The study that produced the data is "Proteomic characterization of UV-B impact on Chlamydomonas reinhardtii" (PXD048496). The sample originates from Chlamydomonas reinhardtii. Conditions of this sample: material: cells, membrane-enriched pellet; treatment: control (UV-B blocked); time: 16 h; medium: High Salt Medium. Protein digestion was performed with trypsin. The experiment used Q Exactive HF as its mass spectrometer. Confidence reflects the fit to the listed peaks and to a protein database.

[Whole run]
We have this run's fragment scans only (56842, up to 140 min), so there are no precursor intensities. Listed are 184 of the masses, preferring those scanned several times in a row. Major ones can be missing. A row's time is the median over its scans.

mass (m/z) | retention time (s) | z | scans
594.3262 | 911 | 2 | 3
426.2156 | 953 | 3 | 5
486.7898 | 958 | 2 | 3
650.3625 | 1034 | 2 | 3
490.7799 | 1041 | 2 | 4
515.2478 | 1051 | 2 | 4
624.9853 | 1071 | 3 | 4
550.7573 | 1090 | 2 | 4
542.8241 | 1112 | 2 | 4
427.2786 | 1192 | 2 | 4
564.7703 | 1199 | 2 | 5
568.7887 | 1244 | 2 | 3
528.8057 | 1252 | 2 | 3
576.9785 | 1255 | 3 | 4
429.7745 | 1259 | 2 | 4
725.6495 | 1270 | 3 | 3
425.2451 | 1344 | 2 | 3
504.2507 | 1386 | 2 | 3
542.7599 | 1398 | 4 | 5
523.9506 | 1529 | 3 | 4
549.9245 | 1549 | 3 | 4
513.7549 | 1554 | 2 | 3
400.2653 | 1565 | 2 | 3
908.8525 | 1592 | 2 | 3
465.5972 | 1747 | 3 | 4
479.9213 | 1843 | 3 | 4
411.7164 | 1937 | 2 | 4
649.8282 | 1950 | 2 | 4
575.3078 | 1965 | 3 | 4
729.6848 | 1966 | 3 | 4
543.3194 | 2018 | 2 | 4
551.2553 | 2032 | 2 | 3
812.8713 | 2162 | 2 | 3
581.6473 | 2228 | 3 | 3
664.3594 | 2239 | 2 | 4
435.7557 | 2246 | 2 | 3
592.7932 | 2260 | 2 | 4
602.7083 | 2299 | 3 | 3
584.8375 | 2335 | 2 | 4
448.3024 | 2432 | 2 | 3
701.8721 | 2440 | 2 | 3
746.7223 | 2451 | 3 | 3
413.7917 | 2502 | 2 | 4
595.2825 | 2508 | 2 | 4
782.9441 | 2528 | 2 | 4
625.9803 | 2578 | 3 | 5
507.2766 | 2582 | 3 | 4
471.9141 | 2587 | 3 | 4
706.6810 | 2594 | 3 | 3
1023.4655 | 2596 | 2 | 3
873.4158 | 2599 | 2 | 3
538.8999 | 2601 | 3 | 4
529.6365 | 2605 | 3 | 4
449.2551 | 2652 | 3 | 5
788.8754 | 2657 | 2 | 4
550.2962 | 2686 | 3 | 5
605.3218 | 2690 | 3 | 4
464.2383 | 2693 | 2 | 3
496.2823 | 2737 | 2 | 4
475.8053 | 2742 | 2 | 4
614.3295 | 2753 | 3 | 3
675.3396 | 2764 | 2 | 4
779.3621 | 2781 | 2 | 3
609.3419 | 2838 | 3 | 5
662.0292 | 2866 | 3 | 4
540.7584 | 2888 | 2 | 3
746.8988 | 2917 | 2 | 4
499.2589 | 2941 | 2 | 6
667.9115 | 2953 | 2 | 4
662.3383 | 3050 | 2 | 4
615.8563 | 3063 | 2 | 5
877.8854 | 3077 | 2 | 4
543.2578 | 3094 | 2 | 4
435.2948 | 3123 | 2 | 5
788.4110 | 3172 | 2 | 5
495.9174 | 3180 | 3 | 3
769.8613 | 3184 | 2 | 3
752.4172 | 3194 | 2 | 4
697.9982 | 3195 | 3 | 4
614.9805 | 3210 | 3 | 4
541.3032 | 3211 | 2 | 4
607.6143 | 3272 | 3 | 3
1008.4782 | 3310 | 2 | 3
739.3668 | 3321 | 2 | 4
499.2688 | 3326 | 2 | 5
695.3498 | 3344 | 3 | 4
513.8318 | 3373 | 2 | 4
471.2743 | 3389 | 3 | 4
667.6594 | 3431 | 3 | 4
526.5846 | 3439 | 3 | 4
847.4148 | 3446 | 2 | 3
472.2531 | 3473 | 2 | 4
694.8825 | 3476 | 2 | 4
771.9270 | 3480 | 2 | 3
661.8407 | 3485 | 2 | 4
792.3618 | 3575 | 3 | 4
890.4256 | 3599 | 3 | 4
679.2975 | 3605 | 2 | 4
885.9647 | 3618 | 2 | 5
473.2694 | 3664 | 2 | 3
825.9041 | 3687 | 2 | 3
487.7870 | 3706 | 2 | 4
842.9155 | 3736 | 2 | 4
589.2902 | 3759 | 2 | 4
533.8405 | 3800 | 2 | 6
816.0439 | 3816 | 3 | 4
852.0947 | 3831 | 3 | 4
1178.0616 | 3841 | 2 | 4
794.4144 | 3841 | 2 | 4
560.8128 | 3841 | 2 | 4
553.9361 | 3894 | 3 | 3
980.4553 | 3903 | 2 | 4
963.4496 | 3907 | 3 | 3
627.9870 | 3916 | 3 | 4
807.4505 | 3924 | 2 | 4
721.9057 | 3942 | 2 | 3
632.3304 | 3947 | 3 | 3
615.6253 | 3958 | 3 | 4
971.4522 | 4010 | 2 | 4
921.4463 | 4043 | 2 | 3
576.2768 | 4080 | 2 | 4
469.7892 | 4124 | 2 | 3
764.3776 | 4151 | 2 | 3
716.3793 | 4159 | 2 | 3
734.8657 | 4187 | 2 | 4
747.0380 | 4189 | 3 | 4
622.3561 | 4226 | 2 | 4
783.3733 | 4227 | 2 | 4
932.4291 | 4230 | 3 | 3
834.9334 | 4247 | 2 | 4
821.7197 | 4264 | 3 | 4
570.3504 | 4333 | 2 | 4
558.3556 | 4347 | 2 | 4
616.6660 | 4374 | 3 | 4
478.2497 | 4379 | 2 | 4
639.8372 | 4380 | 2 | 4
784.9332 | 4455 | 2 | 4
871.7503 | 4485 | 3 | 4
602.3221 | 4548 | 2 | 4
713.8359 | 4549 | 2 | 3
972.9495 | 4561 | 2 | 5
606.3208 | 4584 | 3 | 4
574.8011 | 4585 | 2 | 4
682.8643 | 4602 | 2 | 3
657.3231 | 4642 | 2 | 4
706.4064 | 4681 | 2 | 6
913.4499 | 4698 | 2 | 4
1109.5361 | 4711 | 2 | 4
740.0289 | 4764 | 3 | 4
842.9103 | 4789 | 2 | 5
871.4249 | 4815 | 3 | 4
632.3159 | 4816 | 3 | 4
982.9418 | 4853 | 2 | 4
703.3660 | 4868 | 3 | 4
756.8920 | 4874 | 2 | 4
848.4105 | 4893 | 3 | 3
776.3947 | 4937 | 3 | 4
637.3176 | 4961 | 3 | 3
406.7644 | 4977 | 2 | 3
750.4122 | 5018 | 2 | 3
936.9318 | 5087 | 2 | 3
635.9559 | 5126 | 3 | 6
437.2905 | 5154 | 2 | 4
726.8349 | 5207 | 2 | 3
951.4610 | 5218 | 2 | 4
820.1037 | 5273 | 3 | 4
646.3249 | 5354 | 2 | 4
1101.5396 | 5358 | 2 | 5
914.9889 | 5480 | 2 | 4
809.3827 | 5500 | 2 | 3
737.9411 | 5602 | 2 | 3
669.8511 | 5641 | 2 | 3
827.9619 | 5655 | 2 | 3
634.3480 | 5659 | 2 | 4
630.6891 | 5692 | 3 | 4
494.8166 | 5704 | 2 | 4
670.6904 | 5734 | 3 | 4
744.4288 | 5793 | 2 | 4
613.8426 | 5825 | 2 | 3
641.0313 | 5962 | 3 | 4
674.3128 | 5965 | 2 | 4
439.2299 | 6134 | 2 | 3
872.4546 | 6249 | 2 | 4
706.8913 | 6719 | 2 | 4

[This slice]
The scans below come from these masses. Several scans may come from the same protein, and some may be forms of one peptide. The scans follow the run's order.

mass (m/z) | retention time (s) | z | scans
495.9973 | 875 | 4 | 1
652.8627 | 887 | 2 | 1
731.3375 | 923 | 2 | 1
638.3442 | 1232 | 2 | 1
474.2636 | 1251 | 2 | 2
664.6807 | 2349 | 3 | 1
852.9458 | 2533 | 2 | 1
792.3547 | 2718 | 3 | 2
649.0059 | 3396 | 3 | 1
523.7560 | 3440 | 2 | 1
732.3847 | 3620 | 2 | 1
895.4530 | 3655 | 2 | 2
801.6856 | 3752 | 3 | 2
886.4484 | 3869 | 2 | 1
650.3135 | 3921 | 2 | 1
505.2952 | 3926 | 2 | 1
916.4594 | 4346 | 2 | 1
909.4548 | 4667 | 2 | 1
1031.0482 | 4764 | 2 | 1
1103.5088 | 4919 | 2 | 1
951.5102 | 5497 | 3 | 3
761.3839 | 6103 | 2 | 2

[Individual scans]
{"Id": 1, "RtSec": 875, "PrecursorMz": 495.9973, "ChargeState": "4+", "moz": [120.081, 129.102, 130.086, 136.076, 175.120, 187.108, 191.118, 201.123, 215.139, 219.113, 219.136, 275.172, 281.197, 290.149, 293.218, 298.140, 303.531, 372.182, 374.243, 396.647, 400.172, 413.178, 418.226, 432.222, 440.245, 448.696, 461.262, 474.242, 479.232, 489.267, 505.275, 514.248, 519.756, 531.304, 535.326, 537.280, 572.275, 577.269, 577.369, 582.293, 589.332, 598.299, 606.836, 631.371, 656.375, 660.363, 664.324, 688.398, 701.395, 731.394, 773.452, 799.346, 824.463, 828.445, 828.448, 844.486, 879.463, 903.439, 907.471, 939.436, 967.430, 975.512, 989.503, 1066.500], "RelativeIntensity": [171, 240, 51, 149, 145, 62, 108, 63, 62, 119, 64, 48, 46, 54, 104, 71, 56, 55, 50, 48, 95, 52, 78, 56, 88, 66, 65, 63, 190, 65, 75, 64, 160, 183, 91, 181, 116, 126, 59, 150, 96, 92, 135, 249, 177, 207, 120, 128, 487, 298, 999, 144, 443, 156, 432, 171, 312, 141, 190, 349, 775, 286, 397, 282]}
Top candidate: M(+15.99)KEHEGAPAVSPAELEAAK
How sure: secure, 99%
Other possibilities: n/a
Interpreted peaks: y1-H2O = 129.102 | y1-NH3 = 130.086 | y2-NH3 = 201.123 | internal PAE = 298.140 | b7²⁺ = 400.172 | y4 = 418.226 | b8²⁺ = 448.696 | y5 = 531.304 | b11²⁺ = 577.269 | y6 = 660.363 | y7 = 731.394 | b7 = 799.346 | y8 = 828.445 | a9 = 939.436 | b9 = 967.430 | b10 = 1066.500

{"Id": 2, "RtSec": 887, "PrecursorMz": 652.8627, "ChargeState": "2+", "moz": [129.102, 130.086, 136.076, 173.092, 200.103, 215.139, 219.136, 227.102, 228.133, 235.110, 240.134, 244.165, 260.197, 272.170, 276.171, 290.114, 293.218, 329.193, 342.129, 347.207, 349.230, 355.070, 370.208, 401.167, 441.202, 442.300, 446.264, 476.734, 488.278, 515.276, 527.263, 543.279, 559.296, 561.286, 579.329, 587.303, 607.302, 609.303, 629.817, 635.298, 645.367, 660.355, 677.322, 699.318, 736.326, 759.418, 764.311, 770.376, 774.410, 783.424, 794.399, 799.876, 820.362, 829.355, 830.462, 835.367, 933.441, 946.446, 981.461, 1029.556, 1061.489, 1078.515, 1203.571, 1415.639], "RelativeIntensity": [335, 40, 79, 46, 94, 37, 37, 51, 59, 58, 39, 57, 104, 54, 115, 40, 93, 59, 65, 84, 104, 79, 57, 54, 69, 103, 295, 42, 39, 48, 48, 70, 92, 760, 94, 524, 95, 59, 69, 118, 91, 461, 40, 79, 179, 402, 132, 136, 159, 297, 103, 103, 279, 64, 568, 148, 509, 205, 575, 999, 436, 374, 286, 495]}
Top candidate: FKAQAVVN(+0.98)GEIK
How sure: secure, 99%
Other possibilities: n/a
Interpreted peaks: y1-H2O = 129.102 | y1-NH3 = 130.086 | y2 = 260.197 | b2 = 276.171 | b3-H2O = 329.193 | b3 = 347.207 | internal AQAV = 370.208 | internal VN(+0.98)GE = 401.167 | y4 = 446.264 | y10²⁺ = 515.276 | y5-H2O = 543.279 | y5 = 561.286 | y11²⁺ = 579.329 | b6 = 645.367 | y6 = 660.355 | y7 = 759.418 | y8 = 830.462 | y10 = 1029.556

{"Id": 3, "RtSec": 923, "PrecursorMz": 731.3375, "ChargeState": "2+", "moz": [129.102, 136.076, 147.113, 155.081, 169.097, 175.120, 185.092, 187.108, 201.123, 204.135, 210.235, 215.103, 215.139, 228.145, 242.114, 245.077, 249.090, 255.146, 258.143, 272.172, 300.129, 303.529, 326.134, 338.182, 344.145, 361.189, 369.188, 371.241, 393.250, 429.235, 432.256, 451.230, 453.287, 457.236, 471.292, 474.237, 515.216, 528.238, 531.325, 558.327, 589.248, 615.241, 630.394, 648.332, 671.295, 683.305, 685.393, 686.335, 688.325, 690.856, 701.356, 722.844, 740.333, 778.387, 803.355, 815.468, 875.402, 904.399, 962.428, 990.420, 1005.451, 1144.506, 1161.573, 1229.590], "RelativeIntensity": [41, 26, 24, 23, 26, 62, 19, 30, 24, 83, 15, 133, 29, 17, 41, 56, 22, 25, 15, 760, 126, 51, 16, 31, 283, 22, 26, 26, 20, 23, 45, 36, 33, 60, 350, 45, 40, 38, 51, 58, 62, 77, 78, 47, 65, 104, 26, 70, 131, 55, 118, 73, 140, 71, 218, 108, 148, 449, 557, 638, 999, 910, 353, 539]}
Top candidate: VDEITTDVDSDPR
How sure: secure, 99%
Other possibilities: n/a
Interpreted peaks: y1 = 175.120 | a2 = 187.108 | b2 = 215.103 | y2-NH3 = 255.146 | y2 = 272.172 | b3-H2O = 326.134 | b3 = 344.145 | y3-H2O = 369.188 | a4 = 429.235 | b4 = 457.236 | y4 = 474.237 | y5 = 589.248 | y6-NH3 = 671.295 | y6 = 688.325 | y7 = 803.355 | y8 = 904.399 | y9 = 1005.451

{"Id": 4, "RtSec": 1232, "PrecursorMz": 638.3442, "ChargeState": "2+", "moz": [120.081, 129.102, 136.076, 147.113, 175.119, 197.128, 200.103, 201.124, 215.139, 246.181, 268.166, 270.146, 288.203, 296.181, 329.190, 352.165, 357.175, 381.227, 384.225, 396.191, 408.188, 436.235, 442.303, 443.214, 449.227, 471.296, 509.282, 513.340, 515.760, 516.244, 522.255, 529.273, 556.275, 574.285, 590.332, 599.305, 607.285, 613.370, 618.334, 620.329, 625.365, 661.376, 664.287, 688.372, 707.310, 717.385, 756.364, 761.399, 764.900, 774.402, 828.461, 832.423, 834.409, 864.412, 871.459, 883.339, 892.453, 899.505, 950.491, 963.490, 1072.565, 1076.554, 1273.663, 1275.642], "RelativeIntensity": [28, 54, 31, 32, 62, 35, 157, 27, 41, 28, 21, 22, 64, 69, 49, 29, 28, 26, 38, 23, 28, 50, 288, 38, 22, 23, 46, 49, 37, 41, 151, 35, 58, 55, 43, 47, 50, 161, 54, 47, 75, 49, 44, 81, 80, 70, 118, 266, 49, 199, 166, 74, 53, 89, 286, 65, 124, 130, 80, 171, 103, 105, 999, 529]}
Top candidate: AQLAMM(+15.99)TAPVVK
How sure: uncertain, 55%
Other possibilities: AQLAM(+15.99)MTAPVVK (outside chance, 35%)
Interpreted peaks, assuming the first: y1-H2O = 129.102 | y1 = 147.113 | b2 = 200.103 | y2 = 246.181 | b4 = 384.225 | y4 = 442.303 | y5 = 513.340 | y8-CH4SO = 828.461 | y9-CH4SO = 899.505

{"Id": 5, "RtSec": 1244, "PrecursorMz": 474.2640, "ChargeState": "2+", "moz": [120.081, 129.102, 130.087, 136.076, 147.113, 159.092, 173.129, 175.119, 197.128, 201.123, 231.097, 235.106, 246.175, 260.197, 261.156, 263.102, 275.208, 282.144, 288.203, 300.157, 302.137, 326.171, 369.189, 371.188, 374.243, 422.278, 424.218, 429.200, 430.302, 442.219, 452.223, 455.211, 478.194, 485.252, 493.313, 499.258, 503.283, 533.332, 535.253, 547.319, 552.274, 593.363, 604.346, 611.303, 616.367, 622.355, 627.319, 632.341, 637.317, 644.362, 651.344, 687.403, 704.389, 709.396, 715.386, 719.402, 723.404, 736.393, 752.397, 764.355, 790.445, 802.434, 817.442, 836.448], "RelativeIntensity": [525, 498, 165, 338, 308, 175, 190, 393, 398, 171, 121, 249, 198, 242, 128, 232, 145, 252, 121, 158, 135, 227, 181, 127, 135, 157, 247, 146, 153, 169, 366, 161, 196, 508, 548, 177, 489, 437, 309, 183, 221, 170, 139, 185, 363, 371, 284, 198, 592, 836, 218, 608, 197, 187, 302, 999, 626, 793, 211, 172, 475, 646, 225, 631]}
Top candidate: (-17.03)-QITEAFKK
How sure: secure, 99%
Other possibilities: n/a
Interpreted peaks: F immonium = 120.081 | y1-H2O = 129.102 | y1-NH3 = 130.087 | y1 = 147.113 | a2 = 197.128 | y2 = 275.208 | b3 = 326.171 | y3 = 422.278 | b4 = 455.211 | y4 = 493.313 | y5-H2O = 604.346 | y5 = 622.355 | y6 = 723.404

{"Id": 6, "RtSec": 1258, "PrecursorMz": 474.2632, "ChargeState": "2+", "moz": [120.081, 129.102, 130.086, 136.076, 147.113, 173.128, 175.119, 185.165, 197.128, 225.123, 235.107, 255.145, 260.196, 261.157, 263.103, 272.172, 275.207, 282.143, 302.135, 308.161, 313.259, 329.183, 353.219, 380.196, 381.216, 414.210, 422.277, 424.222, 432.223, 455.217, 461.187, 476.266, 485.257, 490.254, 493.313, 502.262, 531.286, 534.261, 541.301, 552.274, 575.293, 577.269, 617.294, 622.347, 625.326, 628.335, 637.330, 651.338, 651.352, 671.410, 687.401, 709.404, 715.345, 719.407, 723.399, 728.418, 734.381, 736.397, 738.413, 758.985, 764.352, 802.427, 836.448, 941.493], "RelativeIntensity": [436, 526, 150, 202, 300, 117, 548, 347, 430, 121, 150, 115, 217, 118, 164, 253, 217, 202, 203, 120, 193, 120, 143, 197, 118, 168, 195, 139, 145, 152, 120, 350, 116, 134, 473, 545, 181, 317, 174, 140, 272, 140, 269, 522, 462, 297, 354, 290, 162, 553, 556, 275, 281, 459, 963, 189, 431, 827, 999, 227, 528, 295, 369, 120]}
The same precursor as scan 5 and at about the same time. The peaks in common include scan 5's b4, y1, y2, y3, y4 and y6.
Top candidate: (-17.03)-QITEAFKK
How sure: secure, 99%
Other possibilities: n/a
Interpreted peaks: F immonium = 120.081 | y1-H2O = 129.102 | y1-NH3 = 130.086 | y1 = 147.113 | a2 = 197.128 | b2 = 225.123 | y2 = 275.207 | internal TEA = 302.135 | b3-H2O = 308.161 | y3 = 422.277 | b4 = 455.217 | y4 = 493.313 | y6 = 723.399

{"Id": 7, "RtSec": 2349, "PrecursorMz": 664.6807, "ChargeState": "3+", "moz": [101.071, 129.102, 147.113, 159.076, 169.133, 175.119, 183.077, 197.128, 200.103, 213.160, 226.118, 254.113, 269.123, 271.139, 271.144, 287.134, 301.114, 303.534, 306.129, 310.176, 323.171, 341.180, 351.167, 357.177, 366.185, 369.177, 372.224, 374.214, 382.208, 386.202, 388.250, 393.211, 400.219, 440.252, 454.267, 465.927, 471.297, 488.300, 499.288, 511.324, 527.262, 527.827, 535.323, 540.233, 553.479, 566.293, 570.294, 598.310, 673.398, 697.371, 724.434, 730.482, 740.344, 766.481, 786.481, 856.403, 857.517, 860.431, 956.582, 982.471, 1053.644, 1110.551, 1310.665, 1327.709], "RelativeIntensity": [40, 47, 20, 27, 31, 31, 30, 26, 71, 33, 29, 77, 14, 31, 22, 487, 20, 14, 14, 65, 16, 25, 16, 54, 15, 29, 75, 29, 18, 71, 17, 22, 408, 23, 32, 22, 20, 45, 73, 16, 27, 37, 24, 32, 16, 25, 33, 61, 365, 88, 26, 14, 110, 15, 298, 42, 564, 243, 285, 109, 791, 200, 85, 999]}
Top candidate: AQAVVNGEIKEISLDDYK
How sure: probable, 90%
Other possibilities: n/a
Interpreted peaks: Q immonium = 101.071 | y1-H2O = 129.102 | y1 = 147.113 | b2-NH3 = 183.077 | b2 = 200.103 | b3-NH3 = 254.113 | b3 = 271.139 | y2 = 310.176 | y4 = 540.233 | b6-NH3 = 566.293 | y6 = 740.344 | y8 = 982.471

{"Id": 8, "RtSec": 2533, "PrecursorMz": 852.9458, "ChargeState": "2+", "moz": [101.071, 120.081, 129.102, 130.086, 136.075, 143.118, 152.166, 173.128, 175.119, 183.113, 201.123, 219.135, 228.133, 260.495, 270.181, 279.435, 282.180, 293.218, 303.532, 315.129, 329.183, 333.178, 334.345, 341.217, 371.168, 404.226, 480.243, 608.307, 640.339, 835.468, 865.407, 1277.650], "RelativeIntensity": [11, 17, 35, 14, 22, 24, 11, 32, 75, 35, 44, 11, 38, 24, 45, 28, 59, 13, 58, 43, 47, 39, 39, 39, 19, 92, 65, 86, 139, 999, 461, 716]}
Top candidate: VTVQGEIIEQQFGEK
How sure: probable, 90%
Other possibilities: n/a
Interpreted peaks: Q immonium = 101.071 | F immonium = 120.081 | y1-H2O = 129.102 | y1-NH3 = 130.086 | a2 = 173.128 | b2-H2O = 183.113 | b2 = 201.123 | internal VQ = 228.133 | b3-H2O = 282.180 | internal QGE = 315.129 | internal TVQ = 329.183 | y3 = 333.178 | y4 = 480.243 | y5 = 608.307 | y7 = 865.407 | y11 = 1277.650

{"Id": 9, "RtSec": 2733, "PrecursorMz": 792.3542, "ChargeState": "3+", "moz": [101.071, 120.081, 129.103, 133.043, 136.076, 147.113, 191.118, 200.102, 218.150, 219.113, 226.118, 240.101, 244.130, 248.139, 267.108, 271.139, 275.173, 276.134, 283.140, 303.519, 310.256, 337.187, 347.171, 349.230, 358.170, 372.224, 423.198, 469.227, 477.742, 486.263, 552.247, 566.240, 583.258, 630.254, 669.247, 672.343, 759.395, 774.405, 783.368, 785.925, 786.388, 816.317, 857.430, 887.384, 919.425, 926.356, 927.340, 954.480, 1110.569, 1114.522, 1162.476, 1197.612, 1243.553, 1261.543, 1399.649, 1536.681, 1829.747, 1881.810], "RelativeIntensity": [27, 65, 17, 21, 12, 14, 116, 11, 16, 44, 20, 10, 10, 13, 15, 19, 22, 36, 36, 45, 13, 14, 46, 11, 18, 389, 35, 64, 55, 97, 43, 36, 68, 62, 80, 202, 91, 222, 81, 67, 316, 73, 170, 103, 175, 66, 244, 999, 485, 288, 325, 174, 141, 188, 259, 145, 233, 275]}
Top candidate: AFQFTDEHGEVC(+57.02)PANWNPGAK
How sure: secure, 99%
Other possibilities: n/a
Interpreted peaks: Q immonium = 101.071 | F immonium = 120.081 | y1-H2O = 129.103 | C(cam) immonium = 133.043 | y1 = 147.113 | a2 = 191.118 | y2 = 218.150 | b2 = 219.113 | internal PGA = 226.118 | internal FQ-CO = 248.139 | internal EH = 267.108 | y3 = 275.173 | internal FQ = 276.134 | internal PAN = 283.140 | b3 = 347.171 | y4 = 372.224 | internal HGEV = 423.198 | y9-NH3²⁺ = 469.227 | y9²⁺ = 477.742 | y5 = 486.263 | internal PANWN = 583.258 | y6 = 672.343 | y7 = 786.388 | y8 = 857.430 | y9 = 954.480 | y10 = 1114.522 | b10 = 1162.476 | b11-H2O = 1243.553 | b11 = 1261.543 | y13 = 1399.649 | y14 = 1536.681 | y17 = 1881.810

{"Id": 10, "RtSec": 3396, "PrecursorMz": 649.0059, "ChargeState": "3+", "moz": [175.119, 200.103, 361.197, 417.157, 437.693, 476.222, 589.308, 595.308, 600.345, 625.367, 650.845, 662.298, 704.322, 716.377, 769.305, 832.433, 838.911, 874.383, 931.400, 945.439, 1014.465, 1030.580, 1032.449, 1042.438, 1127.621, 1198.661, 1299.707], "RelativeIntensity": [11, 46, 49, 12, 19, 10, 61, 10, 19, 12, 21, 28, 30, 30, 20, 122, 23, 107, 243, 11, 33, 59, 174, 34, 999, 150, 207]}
Top candidate: AQLAMMTAPVVKDEWVR
How sure: secure, 99%
Other possibilities: n/a
Interpreted peaks: y1 = 175.119 | b2 = 200.103 | y4 = 589.308 | y6 = 832.433 | y9 = 1127.621 | y10 = 1198.661 | y11 = 1299.707

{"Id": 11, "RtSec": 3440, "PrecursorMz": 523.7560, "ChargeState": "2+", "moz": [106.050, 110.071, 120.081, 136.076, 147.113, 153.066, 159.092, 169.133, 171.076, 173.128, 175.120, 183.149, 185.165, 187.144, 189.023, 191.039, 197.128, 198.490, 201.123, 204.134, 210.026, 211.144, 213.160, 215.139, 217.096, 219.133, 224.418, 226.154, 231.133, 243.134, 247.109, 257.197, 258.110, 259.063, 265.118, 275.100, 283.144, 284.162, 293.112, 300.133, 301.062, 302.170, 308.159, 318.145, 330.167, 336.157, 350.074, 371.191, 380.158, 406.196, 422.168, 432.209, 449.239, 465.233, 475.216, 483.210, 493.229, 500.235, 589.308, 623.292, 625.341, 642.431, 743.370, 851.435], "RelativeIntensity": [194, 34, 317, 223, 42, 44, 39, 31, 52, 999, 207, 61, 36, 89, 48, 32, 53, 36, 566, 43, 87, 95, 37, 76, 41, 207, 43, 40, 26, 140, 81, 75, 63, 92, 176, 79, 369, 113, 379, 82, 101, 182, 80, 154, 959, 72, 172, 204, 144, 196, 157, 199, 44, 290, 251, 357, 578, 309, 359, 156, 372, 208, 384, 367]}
Top candidate: SLEYFSTLS
How sure: probable, 90%
Other possibilities: n/a
Interpreted peaks: y1 = 106.050 | F immonium = 120.081 | Y immonium = 136.076 | a2 = 173.128 | b2 = 201.123 | y2 = 219.133 | a3 = 302.170 | internal FST-H2O = 318.145 | b3 = 330.167 | internal FST = 336.157 | internal LEY = 406.196 | internal FSTL = 449.239 | a4 = 465.233 | b4-H2O = 475.216 | b4 = 493.229

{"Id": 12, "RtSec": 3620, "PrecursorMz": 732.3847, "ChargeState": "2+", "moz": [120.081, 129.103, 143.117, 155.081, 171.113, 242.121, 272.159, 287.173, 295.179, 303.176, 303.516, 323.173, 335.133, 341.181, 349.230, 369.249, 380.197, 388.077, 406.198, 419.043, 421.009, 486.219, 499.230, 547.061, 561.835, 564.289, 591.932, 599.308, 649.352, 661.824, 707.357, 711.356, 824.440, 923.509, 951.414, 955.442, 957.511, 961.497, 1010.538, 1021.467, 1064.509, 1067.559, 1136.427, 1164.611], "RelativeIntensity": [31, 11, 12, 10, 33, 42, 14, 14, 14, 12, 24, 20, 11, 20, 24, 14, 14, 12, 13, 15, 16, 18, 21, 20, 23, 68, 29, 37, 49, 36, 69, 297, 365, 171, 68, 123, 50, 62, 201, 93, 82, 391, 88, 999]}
Top candidate: VAEPGSVLFNFQR
How sure: secure, 99%
Other possibilities: n/a
Interpreted peaks: F immonium = 120.081 | a2 = 143.117 | internal PG = 155.081 | b2 = 171.113 | a3 = 272.159 | y2 = 303.176 | internal PGSV = 341.181 | y4 = 564.289 | y5 = 711.356 | y6 = 824.440 | y7 = 923.509 | y8 = 1010.538 | y9 = 1067.559 | y10 = 1164.611

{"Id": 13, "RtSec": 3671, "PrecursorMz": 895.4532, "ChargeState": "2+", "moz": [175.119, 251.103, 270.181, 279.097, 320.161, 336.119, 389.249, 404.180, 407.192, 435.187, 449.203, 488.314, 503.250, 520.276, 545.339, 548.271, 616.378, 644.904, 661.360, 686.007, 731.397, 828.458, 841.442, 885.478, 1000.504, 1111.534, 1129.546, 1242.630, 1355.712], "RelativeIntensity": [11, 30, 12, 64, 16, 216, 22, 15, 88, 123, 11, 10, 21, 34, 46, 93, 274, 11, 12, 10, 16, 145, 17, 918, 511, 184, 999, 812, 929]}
Top candidate: DYGVLIEDGPDAGVTLR
How sure: secure, 99%
Other possibilities: n/a
Interpreted peaks: y1 = 175.119 | a2 = 251.103 | internal GVL = 270.181 | b2 = 279.097 | internal YGV = 320.161 | b3 = 336.119 | y3 = 389.249 | a4 = 407.192 | b4 = 435.187 | y4 = 488.314 | a5 = 520.276 | y5 = 545.339 | b5 = 548.271 | y6 = 616.378 | b6 = 661.360 | y7 = 731.397 | y8 = 828.458 | y9 = 885.478 | y10 = 1000.504 | y11-H2O = 1111.534 | y11 = 1129.546 | y12 = 1242.630 | y13 = 1355.712

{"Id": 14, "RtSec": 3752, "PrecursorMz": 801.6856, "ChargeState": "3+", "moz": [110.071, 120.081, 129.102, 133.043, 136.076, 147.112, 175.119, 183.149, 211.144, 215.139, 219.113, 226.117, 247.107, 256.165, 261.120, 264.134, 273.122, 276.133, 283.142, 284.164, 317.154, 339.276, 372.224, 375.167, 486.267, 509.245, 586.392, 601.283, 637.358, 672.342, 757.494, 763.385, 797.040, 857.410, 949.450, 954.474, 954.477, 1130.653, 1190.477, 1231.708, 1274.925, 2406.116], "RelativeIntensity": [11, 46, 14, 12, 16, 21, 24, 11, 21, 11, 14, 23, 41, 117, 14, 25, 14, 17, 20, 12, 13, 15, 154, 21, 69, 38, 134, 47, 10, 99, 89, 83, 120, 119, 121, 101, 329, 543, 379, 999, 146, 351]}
Top candidate: (+27.99)-AFQFTDEHGEVC(+57.02)PANWNPGAK
How sure: uncertain, 40%
Other possibilities: n/a
Interpreted peaks: H immonium = 110.071 | F immonium = 120.081 | y1-H2O = 129.102 | C(cam) immonium = 133.043 | y1 = 147.112 | a2 = 219.113 | internal PGA = 226.117 | b2 = 247.107 | internal PAN = 283.142 | y4 = 372.224 | b3 = 375.167 | y5 = 486.267 | y6 = 672.342 | y9 = 954.477 | b10 = 1190.477

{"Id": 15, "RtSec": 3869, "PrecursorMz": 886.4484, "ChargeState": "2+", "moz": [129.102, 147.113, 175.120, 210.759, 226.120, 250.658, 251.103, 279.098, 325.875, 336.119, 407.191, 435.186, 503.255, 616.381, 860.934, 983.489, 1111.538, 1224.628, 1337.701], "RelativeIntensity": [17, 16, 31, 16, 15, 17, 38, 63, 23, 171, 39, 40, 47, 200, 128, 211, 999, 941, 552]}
Top candidate: DYGVLIED(-18.01)GPDAGVTLR
How sure: outside chance, 20%
Other possibilities: DYGVLIEDGPD(-18.01)AGVTLR (outside chance, 15%)
Interpreted peaks, assuming the first: y1 = 175.120 | a2 = 251.103 | b2 = 279.098 | b3 = 336.119 | a4 = 407.191 | b4 = 435.186 | y6 = 616.381 | y11 = 1111.538 | y12 = 1224.628 | y13 = 1337.701

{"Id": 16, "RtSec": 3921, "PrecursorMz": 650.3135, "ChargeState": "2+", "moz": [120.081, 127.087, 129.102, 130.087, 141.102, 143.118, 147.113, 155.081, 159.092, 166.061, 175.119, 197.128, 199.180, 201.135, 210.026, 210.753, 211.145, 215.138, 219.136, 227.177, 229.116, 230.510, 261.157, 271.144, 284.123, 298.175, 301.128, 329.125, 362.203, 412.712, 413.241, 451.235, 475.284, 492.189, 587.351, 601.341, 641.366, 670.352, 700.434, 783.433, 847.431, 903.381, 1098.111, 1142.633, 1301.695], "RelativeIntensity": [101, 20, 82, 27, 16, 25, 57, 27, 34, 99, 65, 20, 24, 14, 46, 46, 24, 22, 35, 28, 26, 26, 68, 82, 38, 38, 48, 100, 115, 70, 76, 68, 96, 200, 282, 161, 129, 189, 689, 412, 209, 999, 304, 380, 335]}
Top candidate: (+27.99)-HYYWFLTNK
How sure: probable, 90%
Other possibilities: n/a
Interpreted peaks: F immonium = 120.081 | y1-H2O = 129.102 | y1-NH3 = 130.087 | y1 = 147.113 | W immonium = 159.092 | b1 = 166.061 | y2 = 261.157 | a2 = 301.128 | b2 = 329.125 | y3 = 362.203 | y4 = 475.284 | b3 = 492.189

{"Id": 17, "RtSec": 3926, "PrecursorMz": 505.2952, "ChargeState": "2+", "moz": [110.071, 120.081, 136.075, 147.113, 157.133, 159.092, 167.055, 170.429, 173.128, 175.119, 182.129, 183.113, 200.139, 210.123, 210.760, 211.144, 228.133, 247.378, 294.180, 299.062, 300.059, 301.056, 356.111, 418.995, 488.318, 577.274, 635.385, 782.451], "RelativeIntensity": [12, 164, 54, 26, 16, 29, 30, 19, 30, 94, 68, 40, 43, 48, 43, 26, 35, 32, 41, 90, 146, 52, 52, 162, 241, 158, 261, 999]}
Top candidate: QVFFSILR
How sure: secure, 98%
Other possibilities: n/a
Interpreted peaks: F immonium = 120.081 | y1 = 175.119 | a2 = 200.139 | b2-H2O = 210.123 | b2 = 228.133 | y4 = 488.318 | y5 = 635.385 | y6 = 782.451

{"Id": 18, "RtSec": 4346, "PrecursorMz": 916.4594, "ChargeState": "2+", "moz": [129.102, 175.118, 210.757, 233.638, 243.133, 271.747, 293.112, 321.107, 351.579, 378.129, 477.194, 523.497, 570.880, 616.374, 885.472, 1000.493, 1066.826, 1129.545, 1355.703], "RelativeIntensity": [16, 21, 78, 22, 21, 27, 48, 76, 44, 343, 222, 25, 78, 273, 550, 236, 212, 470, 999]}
Relative to scan 13, the neutral mass is about 42.01 Da heavier. The peaks in common include scan 13's y1, y6, y9, y10, y11 and y13. Moved by the same mass: scan 13's b2 to 321.107, b3 to 378.129, b4 to 477.194.
Top candidate: (+42.01)-DYGVLIEDGPDAGVTLR
How sure: favoured, 80%
Other possibilities: n/a
Interpreted peaks: y1 = 175.118 | internal IE = 243.133 | a2 = 293.112 | b2 = 321.107 | b3 = 378.129 | b4 = 477.194 | y6 = 616.374 | y9 = 885.472 | y10 = 1000.493 | y11 = 1129.545 | y13 = 1355.703

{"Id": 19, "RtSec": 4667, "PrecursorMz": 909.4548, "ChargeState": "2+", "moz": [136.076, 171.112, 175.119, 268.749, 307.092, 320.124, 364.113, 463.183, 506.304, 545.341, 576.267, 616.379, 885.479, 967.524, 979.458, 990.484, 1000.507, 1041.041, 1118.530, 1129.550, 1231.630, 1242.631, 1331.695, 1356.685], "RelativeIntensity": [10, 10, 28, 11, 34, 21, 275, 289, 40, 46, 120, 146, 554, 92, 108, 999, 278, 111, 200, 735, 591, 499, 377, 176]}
Against scan 13, this peptide measures about 28.00 Da heavier. Recurring here: that scan's y1, y5, y6, y9, y10, y11 and y12. Shifted by that mass: that scan's b2 to 307.092, b3 to 364.113, b4 to 463.183, b5 to 576.267.
Top candidate: (+27.99)-DYGVLIEDGPDAGVTLR
How sure: favoured, 80%
Other possibilities: n/a
Interpreted peaks: Y immonium = 136.076 | y1 = 175.119 | b2 = 307.092 | b3 = 364.113 | b4 = 463.183 | y5 = 545.341 | b5 = 576.267 | y6 = 616.379 | y9 = 885.479 | y10 = 1000.507 | y11 = 1129.550 | y12 = 1242.631

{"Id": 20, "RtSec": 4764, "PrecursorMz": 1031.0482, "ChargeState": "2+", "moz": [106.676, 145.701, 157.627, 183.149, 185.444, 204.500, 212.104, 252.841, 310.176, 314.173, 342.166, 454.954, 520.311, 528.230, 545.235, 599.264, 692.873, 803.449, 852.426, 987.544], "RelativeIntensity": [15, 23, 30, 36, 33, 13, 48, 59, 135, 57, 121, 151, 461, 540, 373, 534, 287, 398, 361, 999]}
Top candidate: (+42.01)-ADLEGALSFKPSPSVPLYK
How sure: probable, 90%
Other possibilities: n/a
Interpreted peaks: y2 = 310.176 | a3 = 314.173 | b3 = 342.166 | y4 = 520.311 | b5 = 528.230 | b6 = 599.264 | y9 = 987.544

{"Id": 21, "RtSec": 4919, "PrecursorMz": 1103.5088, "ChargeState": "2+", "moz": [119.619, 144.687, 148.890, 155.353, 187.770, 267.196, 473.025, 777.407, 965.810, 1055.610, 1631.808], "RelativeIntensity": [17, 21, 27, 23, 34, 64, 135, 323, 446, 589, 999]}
Top candidate: DGGDTEYNPSDPEIIDLLSR
How sure: uncertain, 60%
Other possibilities: n/a
Interpreted peaks: y9 = 1055.610 | y14 = 1631.808

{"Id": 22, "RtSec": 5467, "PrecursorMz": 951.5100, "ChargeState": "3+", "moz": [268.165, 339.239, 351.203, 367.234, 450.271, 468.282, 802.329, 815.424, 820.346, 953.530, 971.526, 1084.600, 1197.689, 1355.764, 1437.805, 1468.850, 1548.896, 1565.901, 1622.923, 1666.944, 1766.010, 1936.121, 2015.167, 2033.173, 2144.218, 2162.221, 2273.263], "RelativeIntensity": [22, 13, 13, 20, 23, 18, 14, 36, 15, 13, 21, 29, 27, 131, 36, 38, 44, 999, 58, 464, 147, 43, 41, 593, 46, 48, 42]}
Top candidate: VNSDFQEPGLVTPLGTLLRPLNSEAGK
How sure: probable, 90%
Other possibilities: n/a
Interpreted peaks: internal PGL = 268.165 | internal PGLV = 367.234 | internal PGLVT = 468.282 | b7-H2O = 802.329 | y8 = 815.424 | b7 = 820.346 | y9 = 971.526 | y10 = 1084.600 | y11 = 1197.689 | y13 = 1355.764 | y14 = 1468.850 | y15 = 1565.901 | y16 = 1666.944 | y17 = 1766.010 | y19 = 1936.121 | y20-H2O = 2015.167 | y20 = 2033.173 | y21-H2O = 2144.218 | y21 = 2162.221 | y22-NH3 = 2273.263

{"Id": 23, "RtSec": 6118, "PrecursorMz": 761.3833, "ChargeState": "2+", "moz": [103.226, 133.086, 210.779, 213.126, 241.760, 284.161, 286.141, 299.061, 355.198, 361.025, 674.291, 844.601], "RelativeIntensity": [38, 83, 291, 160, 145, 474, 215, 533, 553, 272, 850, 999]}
Top candidate: (+27.99)-LAAAWALYETQEK
How sure: uncertain, 40%
Other possibilities: n/a
Interpreted peaks: b2 = 213.126 | b3 = 284.161 | b4 = 355.198

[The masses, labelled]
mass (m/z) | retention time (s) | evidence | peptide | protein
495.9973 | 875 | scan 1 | M(+15.99)KEHEGAPAVSPAELEAAK | asparagine--tRNA ligase (A0A2K3DYJ4)
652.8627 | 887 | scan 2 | FKAQAVVN(+0.98)GEIK | Peroxiredoxin (A8I2V3)
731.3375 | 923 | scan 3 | VDEITTDVDSDPR | aspartate carbamoyltransferase (A0A2K3E0J4)
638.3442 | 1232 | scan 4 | AQLAMM(+15.99)TAPVVK (site uncertain) | GPR1/FUN34/yaaH family protein (A0A2K3CP19)
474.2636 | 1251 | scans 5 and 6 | (-17.03)-QITEAFKK | Galactokinase (A0A2K3CR25)
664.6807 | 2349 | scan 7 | AQAVVNGEIKEISLDDYK | Peroxiredoxin (A8I2V3)
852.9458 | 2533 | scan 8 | VTVQGEIIEQQFGEK | Ppc1
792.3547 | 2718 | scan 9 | AFQFTDEHGEVC(+57.02)PANWNPGAK | Peroxiredoxin (A8I2V3)
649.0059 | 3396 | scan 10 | AQLAMMTAPVVKDEWVR | GPR1/FUN34/yaaH family protein (A0A2K3CP19)
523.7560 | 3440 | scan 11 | SLEYFSTLS | Peroxiredoxin (A8I2V3)
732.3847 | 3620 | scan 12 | VAEPGSVLFNFQR | Transcriptional regulatory protein (A0A2K3E242)
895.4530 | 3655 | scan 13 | DYGVLIEDGPDAGVTLR | Peroxiredoxin (A8I2V3)
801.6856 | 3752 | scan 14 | (+27.99)-AFQFTDEHGEVC(+57.02)PANWNPGAK (only a guess) | Peroxiredoxin (A8I2V3), if the peptide is right
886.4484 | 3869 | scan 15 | DYGVLIED(-18.01)GPDAGVTLR (only a guess) | Peroxiredoxin (A8I2V3), if the peptide is right
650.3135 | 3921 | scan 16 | (+27.99)-HYYWFLTNK | Plectin/eS10 N-terminal domain-containing protein (A8J4Q3)
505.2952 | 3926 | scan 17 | QVFFSILR | Ppc1
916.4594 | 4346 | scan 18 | (+42.01)-DYGVLIEDGPDAGVTLR (uncertain) | Peroxiredoxin (A8I2V3), if the peptide is right
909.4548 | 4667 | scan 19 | (+27.99)-DYGVLIEDGPDAGVTLR (uncertain) | Peroxiredoxin (A8I2V3), if the peptide is right
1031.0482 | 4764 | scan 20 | (+42.01)-ADLEGALSFKPSPSVPLYK | Galactokinase (A0A2K3CR25)
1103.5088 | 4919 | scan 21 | DGGDTEYNPSDPEIIDLLSR (uncertain) | Ppc1, if the peptide is right
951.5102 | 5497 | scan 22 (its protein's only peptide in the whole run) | VNSDFQEPGLVTPLGTLLRPLNSEAGK | psbH (rests on one peptide)
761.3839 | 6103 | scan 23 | (+27.99)-LAAAWALYETQEK (only a guess) | Ppc1, if the peptide is right

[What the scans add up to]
- Scans 2, 7, 9, 11 and 13: 5 peptides of Peroxiredoxin (CHLRE_02g114600v5, A8I2V3). These scans cover residues 12-31, 111-127, 161-181 and 190-198 of its 198 residues. Scans 14, 15, 18 and 19 may belong here too.
- Scans 4 and 10: 2 peptides of GPR1/FUN34/yaaH family protein (CHLRE_17g702950v5, A0A2K3CP19). These scans cover residues 22-38 of its 223 residues.
- Scans 5, 6 and 20: 2 peptides of Galactokinase (CHLRE_17g732300v5, A0A2K3CR25). These scans cover residues 2-20 and 38-45 of its 518 residues.
- Scans 8 and 17: 2 peptides of Phosphoenolpyruvate carboxylase 1 (Ppc1, P81831). These scans cover residues 38-45 and 668-682 of its 974 residues. Scans 21 and 23 may belong here too.